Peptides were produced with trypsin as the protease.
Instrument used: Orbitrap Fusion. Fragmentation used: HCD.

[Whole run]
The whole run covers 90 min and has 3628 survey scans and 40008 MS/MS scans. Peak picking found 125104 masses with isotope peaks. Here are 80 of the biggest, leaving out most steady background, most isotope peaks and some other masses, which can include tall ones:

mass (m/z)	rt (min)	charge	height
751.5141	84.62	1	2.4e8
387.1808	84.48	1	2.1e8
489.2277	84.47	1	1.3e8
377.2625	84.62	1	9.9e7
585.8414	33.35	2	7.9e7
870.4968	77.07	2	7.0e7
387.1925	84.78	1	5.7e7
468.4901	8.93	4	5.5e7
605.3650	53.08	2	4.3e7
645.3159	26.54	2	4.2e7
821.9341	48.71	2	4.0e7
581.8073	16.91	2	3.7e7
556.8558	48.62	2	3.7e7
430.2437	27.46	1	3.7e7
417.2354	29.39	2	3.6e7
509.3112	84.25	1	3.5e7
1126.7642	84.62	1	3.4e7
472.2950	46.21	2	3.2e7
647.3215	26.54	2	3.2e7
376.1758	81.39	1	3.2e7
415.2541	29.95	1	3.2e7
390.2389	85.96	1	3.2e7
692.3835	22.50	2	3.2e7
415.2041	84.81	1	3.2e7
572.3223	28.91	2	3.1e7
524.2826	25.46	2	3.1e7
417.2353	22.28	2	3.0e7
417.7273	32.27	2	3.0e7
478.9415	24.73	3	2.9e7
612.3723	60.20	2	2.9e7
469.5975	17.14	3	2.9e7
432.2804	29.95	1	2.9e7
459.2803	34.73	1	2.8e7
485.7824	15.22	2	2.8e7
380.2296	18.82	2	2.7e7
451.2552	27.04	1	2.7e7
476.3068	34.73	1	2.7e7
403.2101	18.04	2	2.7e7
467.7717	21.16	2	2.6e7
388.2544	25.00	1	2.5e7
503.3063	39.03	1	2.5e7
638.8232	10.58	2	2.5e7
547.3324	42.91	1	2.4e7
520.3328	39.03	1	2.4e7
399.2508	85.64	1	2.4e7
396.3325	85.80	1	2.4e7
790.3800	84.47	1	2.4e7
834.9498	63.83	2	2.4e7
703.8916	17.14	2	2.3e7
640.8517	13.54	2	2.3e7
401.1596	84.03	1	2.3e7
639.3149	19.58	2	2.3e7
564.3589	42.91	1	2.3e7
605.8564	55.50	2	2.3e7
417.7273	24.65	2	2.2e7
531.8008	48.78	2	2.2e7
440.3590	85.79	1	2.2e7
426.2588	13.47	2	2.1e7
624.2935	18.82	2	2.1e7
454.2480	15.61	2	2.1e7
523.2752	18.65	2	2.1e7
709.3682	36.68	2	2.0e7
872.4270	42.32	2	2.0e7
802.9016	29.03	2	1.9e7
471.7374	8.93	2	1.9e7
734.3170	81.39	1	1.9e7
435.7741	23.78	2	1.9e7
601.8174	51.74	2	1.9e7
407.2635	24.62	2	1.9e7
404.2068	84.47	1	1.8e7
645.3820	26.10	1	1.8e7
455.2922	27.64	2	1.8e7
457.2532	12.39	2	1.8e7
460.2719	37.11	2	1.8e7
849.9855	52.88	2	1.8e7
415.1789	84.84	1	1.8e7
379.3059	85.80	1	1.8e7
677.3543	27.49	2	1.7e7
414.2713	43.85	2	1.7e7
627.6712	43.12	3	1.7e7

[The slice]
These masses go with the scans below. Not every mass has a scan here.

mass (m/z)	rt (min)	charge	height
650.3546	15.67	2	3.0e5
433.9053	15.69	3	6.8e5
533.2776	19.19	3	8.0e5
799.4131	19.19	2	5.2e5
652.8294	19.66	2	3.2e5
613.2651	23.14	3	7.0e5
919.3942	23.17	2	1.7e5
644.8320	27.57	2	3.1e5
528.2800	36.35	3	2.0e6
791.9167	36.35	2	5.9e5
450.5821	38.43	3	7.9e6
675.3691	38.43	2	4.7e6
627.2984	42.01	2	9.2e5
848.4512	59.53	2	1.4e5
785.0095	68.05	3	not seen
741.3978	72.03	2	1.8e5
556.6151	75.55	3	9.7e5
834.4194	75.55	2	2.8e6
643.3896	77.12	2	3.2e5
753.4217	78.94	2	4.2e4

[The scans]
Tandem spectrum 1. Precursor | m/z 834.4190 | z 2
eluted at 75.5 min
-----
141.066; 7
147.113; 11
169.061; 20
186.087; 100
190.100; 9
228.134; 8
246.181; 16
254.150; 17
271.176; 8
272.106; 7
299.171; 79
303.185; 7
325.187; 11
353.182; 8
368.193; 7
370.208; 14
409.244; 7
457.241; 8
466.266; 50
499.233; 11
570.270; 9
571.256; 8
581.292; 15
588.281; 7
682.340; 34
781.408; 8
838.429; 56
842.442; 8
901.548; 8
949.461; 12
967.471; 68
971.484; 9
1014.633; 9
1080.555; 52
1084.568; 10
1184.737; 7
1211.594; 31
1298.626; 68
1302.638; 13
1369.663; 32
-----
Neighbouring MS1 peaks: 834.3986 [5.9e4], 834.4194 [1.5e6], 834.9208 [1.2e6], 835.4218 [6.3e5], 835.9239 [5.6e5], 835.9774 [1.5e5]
Leading candidate: ANLASMIEGVTDGYVK, probability 0.99
Ion assignments:
* 147.11 = y1
* 169.06 = b2-NH3
* 186.09 = b2
* 228.13 = NL internal
* 246.18 = y2
* 271.18 = a3
* 299.17 = b3
* 353.18 = b4-NH3
* 370.21 = b4
* 409.24 = y3
* 457.24 = b5
* 466.27 = y4
* 570.27 = b6-H2O
* 571.26 = b6-NH3
* 581.29 = y5
* 588.28 = b6
* 682.34 = y6
* 781.41 = y7
* 838.43 = y8
* 949.46 = y9-H2O
* 967.47 = y9
* 1080.56 = y10
* 1211.59 = y11
* 1298.63 = y12
* 1369.66 = y13

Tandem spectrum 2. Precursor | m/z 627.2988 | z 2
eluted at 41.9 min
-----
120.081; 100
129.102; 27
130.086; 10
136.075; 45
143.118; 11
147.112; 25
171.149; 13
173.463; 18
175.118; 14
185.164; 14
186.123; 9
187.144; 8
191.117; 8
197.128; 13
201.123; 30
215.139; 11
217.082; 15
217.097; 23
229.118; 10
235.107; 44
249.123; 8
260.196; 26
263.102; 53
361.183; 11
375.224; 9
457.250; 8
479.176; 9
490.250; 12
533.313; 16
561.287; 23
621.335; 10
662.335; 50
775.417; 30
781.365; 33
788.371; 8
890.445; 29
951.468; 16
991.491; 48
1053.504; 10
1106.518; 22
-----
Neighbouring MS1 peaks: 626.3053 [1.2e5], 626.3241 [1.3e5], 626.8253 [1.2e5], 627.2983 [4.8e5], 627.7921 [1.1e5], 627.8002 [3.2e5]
Leading candidate: FDTDLTADDLK, probability 0.99
Ion assignments:
* 120.08 = imm. F
* 129.10 = y1-H2O
* 130.09 = y1-NH3
* 147.11 = y1
* 187.14 = LT-CO internal
* 197.13 = LT-H2O internal
* 201.12 = DL-CO internal
* 215.14 = LT internal
* 217.08 = DT internal
* 229.12 = DL internal
* 235.11 = a2
* 260.20 = y2
* 263.10 = b2
* 375.22 = y3
* 479.18 = b4
* 490.25 = y4
* 561.29 = y5
* 662.34 = y6
* 775.42 = y7
* 890.45 = y8
* 991.49 = y9
* 1106.52 = y10

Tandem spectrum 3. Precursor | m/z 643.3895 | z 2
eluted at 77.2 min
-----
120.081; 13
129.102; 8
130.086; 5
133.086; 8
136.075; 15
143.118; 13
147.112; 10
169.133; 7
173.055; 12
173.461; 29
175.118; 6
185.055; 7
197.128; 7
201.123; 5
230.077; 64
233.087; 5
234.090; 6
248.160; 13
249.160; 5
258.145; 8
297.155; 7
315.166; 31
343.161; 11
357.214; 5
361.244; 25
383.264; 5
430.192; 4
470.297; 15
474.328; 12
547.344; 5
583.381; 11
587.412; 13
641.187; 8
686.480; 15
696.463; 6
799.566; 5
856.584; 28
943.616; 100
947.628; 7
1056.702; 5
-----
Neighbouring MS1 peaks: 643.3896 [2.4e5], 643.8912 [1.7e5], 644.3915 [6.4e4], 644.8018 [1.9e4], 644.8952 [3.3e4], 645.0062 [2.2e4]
Leading candidate: DGGISGLVLILTK, probability 0.99
Ion assignments:
* 129.10 = y1-H2O
* 130.09 = y1-NH3
* 147.11 = y1
* 173.06 = b2
* 201.12 = IS internal
* 230.08 = b3
* 248.16 = y2
* 258.15 = GIS internal
* 315.17 = a4
* 343.16 = b4
* 357.21 = SGLV internal
* 361.24 = y3
* 383.26 = GLVL internal
* 430.19 = b5
* 474.33 = y4
* 587.41 = y5
* 686.48 = y6
* 799.57 = y7
* 856.58 = y8
* 943.62 = y9
* 1056.70 = y10

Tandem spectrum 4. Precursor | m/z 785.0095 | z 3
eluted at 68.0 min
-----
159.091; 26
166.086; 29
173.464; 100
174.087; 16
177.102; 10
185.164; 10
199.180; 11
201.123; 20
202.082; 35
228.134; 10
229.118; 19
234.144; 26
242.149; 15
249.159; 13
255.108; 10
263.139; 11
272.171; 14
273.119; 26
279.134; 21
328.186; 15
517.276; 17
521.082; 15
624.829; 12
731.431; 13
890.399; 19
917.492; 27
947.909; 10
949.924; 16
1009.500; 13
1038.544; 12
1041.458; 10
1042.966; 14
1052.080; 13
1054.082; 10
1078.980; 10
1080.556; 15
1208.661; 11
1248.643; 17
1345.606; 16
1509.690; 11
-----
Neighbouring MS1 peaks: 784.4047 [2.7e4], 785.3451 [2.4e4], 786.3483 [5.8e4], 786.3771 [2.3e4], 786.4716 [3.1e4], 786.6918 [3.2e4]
Leading candidate: NSAWDGDVYGYLDHENPWSK, probability 0.90
Ion assignments:
* 159.09 = imm. W
* 174.09 = a2
* 202.08 = b2
* 234.14 = y2
* 255.11 = b3-H2O
* 273.12 = b3
* 517.28 = y4
* 890.40 = y15 2+
* 947.91 = y16 2+
* 1345.61 = y11

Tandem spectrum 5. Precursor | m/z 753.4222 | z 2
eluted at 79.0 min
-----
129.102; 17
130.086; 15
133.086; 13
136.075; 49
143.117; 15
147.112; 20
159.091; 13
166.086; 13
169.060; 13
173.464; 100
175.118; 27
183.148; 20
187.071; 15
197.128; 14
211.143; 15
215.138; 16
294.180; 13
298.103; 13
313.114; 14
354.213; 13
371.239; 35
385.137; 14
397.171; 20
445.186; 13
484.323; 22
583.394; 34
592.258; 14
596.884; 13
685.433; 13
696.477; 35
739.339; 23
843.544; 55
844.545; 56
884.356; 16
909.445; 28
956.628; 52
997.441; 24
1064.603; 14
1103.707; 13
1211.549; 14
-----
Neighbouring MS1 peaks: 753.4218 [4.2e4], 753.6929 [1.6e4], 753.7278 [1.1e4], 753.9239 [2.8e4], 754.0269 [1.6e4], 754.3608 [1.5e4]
Leading candidate: EGESFLFLVLPVR, probability 0.99
Ion assignments:
* 169.06 = b2-H2O
* 175.12 = y1
* 187.07 = b2
* 298.10 = b3-H2O
* 354.21 = y3-NH3
* 371.24 = y3
* 385.14 = b4-H2O
* 484.32 = y4
* 583.39 = y5
* 696.48 = y6
* 843.54 = y7
* 844.55 = y7 iso1
* 956.63 = y8
* 1103.71 = y9

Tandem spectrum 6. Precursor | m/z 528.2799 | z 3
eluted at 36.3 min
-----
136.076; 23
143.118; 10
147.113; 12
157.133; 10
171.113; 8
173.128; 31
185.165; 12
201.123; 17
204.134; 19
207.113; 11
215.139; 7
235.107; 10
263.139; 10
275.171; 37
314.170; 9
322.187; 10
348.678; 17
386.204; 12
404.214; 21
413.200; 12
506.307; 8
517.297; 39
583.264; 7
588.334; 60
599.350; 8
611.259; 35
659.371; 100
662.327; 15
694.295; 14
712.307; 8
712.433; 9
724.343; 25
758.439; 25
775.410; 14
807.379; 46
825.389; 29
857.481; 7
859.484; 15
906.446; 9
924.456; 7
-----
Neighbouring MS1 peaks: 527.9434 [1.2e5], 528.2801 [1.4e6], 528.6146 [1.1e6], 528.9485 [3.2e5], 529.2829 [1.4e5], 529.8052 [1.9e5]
Leading candidate: IAHC[+57.0215]EITVAALEAGK, probability 0.99
Ion assignments:
* 143.12 = VA-CO internal
* 147.11 = y1
* 157.13 = a2
* 171.11 = VA internal
* 173.13 = TV-CO internal
* 201.12 = TV internal
* 204.13 = y2
* 215.14 = IT internal
* 275.17 = y3
* 314.17 = ALE internal
* 322.19 = b3
* 386.20 = y4-H2O
* 404.21 = y4
* 413.20 = b7 2+
* 517.30 = y5
* 583.26 = a5
* 588.33 = y6
* 611.26 = b5
* 659.37 = y7
* 724.34 = b6
* 758.44 = y8
* 807.38 = b7-H2O
* 825.39 = b7
* 859.48 = y9
* 906.45 = b8-H2O
* 924.46 = b8

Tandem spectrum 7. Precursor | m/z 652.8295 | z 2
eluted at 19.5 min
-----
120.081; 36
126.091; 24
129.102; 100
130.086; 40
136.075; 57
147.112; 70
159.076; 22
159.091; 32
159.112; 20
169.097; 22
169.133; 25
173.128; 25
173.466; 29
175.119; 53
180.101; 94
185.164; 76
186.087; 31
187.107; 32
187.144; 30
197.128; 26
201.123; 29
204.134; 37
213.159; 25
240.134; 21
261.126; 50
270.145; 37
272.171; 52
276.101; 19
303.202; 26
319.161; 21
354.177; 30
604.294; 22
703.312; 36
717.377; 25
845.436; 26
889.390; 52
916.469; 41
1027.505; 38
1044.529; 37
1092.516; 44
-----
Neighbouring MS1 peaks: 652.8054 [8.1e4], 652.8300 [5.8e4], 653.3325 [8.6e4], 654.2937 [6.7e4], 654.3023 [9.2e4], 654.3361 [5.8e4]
Leading candidate: IM[+15.9949]QAQLDADGVK, probability 0.99
Ion assignments:
* 129.10 = y1-H2O
* 130.09 = y1-NH3
* 147.11 = y1
* 197.13 = b2-CH4SO
* 261.13 = b2
* 303.20 = y3
* 604.29 = y6
* 717.38 = y7
* 845.44 = y8
* 916.47 = y9
* 1027.51 = y10-NH3
* 1044.53 = y10

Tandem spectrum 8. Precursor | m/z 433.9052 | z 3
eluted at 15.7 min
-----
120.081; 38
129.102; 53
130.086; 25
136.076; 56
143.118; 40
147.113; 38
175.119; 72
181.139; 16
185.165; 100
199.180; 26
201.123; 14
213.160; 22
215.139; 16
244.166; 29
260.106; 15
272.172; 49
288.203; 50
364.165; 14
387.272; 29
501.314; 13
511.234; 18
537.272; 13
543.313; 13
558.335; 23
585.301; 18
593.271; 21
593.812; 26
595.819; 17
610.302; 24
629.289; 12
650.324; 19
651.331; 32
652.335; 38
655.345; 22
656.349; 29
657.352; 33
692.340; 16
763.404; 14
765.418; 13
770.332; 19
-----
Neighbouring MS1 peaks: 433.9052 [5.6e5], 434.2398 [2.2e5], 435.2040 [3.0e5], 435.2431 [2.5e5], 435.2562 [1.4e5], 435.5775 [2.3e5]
Leading candidate: IIRDEDGNVLR, probability 0.99
Ion assignments:
* 175.12 = y1
* 199.18 = a2
* 288.20 = y2
* 387.27 = y3
* 501.31 = y4
* 537.27 = y9 2+
* 558.34 = y5
* 585.30 = y10-NH3 2+
* 593.81 = y10 2+

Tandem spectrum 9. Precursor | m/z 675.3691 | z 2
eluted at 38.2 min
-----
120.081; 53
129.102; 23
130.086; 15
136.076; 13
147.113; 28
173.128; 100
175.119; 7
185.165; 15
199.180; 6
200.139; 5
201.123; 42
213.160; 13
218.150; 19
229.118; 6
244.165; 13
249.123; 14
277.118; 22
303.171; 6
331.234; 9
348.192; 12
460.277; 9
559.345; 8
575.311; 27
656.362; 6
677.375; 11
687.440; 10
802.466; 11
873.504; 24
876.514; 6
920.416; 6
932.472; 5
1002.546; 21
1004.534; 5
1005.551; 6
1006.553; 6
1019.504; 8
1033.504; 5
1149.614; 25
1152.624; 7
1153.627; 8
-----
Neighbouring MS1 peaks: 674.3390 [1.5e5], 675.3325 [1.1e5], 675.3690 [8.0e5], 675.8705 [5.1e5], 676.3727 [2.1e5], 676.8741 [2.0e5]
Leading candidate: SLFEADKVELAK, probability 0.99
Ion assignments:
* 120.08 = imm. F
* 129.10 = y1-H2O
* 130.09 = y1-NH3
* 147.11 = y1
* 173.13 = a2
* 200.14 = y2-H2O
* 201.12 = b2
* 218.15 = y2
* 229.12 = VE internal
* 249.12 = FE-CO internal
* 277.12 = FE internal
* 331.23 = y3
* 348.19 = b3
* 460.28 = y4
* 559.35 = y5
* 575.31 = y10 2+
* 687.44 = y6
* 802.47 = y7
* 873.50 = y8
* 1002.55 = y9
* 1019.50 = b9
* 1149.61 = y10

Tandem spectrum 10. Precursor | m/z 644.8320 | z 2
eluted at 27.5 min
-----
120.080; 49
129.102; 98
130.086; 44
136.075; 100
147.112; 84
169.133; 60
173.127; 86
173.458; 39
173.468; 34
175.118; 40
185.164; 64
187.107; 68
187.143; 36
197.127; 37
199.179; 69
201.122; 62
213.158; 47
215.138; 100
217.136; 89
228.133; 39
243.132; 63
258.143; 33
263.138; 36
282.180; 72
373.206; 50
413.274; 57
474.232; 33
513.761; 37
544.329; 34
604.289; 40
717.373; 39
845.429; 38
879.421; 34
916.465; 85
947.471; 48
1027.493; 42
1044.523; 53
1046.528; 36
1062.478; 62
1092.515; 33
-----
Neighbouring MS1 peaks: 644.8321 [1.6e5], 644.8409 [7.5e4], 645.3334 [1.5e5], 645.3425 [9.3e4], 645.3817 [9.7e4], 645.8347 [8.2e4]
Against scan 7, this peptide measures about 16.00 Da lighter. Recurring here: scan 7's y1, y6, y7, y8, y9 and y10.
Leading candidate: IMQAQLDADGVK, probability 0.99
Ion assignments:
* 129.10 = y1-H2O
* 130.09 = y1-NH3
* 147.11 = y1
* 217.14 = a2
* 513.76 = y10-H2O 2+
* 604.29 = y6
* 717.37 = y7
* 845.43 = y8
* 916.47 = y9
* 1027.49 = y10-NH3
* 1044.52 = y10

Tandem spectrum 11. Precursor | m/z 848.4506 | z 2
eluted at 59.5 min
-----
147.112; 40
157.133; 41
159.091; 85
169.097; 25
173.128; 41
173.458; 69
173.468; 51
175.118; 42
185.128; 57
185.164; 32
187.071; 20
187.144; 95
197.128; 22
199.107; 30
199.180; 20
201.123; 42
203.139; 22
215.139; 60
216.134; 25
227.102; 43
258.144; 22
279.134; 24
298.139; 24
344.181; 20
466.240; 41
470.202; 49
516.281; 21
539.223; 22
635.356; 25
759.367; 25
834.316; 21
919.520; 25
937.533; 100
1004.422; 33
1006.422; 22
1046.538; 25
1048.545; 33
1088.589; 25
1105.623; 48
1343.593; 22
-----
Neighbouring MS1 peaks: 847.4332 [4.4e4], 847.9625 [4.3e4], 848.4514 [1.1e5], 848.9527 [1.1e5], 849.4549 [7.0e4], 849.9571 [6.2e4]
Leading candidate: LAESKPTPLPAWDSLA, probability 0.90
Ion assignments:
* 157.13 = a2
* 159.09 = imm. W
* 185.13 = b2
* 203.14 = y2
* 470.20 = PAWD internal
* 759.37 = y7
* 919.52 = b9-H2O
* 937.53 = b9
* 1088.59 = b11-NH3
* 1105.62 = b11

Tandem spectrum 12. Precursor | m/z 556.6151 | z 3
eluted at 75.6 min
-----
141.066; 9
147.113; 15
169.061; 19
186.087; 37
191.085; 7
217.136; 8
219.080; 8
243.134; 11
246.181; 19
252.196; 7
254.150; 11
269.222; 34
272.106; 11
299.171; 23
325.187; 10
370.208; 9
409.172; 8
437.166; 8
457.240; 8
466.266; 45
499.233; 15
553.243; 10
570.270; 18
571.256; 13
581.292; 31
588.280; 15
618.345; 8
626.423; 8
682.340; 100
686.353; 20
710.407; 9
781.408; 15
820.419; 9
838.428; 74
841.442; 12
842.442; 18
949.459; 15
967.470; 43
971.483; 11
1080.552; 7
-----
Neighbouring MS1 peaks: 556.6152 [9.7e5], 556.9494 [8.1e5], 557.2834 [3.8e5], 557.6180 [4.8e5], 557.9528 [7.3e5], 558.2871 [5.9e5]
The same neutral mass as scan 1, at another charge and at about the same time. The peaks in common include that scan's y2, y4, y5, y6, y7, y8, y9 and y10.
Leading candidate: ANLASMIEGVTDGYVK, probability 0.99
Ion assignments:
* 147.11 = y1
* 169.06 = b2-NH3
* 186.09 = b2
* 191.09 = SM-CO internal
* 219.08 = SM internal
* 243.13 = IE internal
* 246.18 = y2
* 299.17 = b3
* 370.21 = b4
* 437.17 = TDGY internal
* 457.24 = b5
* 466.27 = y4
* 570.27 = b6-H2O
* 571.26 = b6-NH3
* 581.29 = y5
* 588.28 = b6
* 682.34 = y6
* 781.41 = y7
* 820.42 = y8-H2O
* 838.43 = y8
* 949.46 = y9-H2O
* 967.47 = y9
* 1080.55 = y10

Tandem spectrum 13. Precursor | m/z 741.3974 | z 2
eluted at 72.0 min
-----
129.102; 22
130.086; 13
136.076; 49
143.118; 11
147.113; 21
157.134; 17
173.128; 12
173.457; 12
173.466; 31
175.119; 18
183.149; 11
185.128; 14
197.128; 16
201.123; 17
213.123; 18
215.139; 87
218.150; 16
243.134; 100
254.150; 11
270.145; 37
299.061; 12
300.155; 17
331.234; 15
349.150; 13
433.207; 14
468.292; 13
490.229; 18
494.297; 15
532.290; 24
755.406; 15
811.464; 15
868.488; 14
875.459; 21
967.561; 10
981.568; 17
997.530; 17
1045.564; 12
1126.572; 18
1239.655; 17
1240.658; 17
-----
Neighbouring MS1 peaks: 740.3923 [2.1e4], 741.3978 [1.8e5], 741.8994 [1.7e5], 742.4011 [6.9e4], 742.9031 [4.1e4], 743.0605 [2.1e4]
Leading candidate: IELEEINFYLAK, probability 0.99
Ion assignments:
* 129.10 = y1-H2O
* 130.09 = y1-NH3
* 136.08 = imm. Y
* 147.11 = y1
* 157.13 = LA-CO internal
* 185.13 = LA internal
* 201.12 = y2-NH3
* 215.14 = a2
* 218.15 = y2
* 243.13 = b2
* 331.23 = y3
* 494.30 = y4
* 755.41 = y6
* 868.49 = y7
* 997.53 = y8
* 1126.57 = y9
* 1239.66 = y10
* 1240.66 = y10 iso1

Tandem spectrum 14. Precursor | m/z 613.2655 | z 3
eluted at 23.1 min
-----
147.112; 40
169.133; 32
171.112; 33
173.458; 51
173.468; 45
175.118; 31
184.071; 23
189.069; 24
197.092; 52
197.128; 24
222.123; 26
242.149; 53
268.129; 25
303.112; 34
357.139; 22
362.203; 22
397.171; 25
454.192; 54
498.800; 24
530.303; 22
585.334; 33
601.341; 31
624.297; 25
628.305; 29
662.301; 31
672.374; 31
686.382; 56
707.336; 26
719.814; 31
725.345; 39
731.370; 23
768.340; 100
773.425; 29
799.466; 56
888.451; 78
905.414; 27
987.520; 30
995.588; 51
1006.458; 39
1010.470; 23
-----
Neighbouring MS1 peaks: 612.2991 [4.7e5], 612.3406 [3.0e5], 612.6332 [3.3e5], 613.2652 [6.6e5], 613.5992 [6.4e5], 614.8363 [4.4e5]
Leading candidate: MGNPDGQFEHGASAYEK, probability 0.90
Ion assignments:
* 147.11 = y1
* 189.07 = b2
* 303.11 = b3
* 662.30 = y12 2+
* 707.34 = y7-H2O
* 719.81 = y13 2+
* 725.35 = y7
* 768.34 = y14 2+

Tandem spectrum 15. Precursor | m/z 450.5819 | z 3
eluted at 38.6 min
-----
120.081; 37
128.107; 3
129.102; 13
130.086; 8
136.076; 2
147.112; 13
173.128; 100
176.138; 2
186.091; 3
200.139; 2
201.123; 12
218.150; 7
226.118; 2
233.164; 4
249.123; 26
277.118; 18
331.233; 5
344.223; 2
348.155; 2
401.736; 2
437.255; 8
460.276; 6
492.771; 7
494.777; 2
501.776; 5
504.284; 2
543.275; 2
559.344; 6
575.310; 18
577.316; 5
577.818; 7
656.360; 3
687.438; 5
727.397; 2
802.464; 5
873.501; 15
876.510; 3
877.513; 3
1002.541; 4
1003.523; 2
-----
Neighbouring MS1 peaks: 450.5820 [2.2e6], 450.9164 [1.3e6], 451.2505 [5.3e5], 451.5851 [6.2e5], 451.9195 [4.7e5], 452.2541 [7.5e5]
The same neutral mass as scan 9, at another charge and at about the same time. Recurring here: that scan's y3, y4, y5, y6, y7, y8, y9 and y10 2+.
Leading candidate: SLFEADKVELAK, probability 0.99
Ion assignments:
* 120.08 = imm. F
* 129.10 = y1-H2O
* 130.09 = y1-NH3
* 147.11 = y1
* 173.13 = a2
* 200.14 = y2-H2O
* 201.12 = b2
* 218.15 = y2
* 249.12 = FE-CO internal
* 277.12 = FE internal
* 331.23 = y3
* 344.22 = y6 2+
* 348.16 = FEA internal
* 401.74 = y7 2+
* 437.26 = y8 2+
* 460.28 = y4
* 492.77 = y9-H2O 2+
* 501.78 = y9 2+
* 559.34 = y5
* 575.31 = y10 2+
* 687.44 = y6
* 802.46 = y7
* 873.50 = y8
* 1002.54 = y9

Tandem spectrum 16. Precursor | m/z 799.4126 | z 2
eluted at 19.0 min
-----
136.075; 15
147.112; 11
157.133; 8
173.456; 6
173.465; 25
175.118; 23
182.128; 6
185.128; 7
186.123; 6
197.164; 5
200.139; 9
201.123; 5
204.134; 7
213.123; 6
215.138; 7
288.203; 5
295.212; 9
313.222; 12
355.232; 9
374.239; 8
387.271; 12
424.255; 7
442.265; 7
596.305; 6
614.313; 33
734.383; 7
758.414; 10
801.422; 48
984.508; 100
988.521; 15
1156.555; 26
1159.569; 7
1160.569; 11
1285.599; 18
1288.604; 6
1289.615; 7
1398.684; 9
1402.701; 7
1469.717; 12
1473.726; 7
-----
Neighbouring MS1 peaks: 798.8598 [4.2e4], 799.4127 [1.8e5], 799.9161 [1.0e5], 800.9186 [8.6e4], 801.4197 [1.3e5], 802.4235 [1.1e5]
Leading candidate: KALEGDPEQQDVIR, probability 0.99
Ion assignments:
* 157.13 = AL-CO internal
* 175.12 = y1
* 182.13 = b2-H2O
* 185.13 = AL internal
* 200.14 = b2
* 288.20 = y2
* 295.21 = b3-H2O
* 313.22 = b3
* 387.27 = y3
* 424.26 = b4-H2O
* 442.27 = b4
* 596.31 = b6-H2O
* 614.31 = b6
* 758.41 = y6
* 984.51 = y8
* 1156.56 = y10
* 1285.60 = y11
* 1398.68 = y12
* 1469.72 = y13

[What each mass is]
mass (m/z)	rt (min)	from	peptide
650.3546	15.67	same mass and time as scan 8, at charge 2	IIRDEDGNVLR
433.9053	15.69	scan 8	IIRDEDGNVLR
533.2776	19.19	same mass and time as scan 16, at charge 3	KALEGDPEQQDVIR
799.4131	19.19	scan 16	KALEGDPEQQDVIR
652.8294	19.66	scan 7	IM[+15.9949]QAQLDADGVK
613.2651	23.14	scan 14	MGNPDGQFEHGASAYEK
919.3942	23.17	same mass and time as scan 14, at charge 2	MGNPDGQFEHGASAYEK
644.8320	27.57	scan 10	IMQAQLDADGVK
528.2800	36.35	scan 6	IAHC[+57.0215]EITVAALEAGK
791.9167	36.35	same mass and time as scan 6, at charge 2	IAHC[+57.0215]EITVAALEAGK
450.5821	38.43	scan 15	SLFEADKVELAK
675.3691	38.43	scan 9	SLFEADKVELAK
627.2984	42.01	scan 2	FDTDLTADDLK
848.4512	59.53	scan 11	LAESKPTPLPAWDSLA
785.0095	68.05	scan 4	NSAWDGDVYGYLDHENPWSK
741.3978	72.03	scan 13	IELEEINFYLAK
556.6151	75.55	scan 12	ANLASMIEGVTDGYVK
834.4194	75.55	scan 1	ANLASMIEGVTDGYVK
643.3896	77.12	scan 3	DGGISGLVLILTK
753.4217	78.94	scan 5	EGESFLFLVLPVR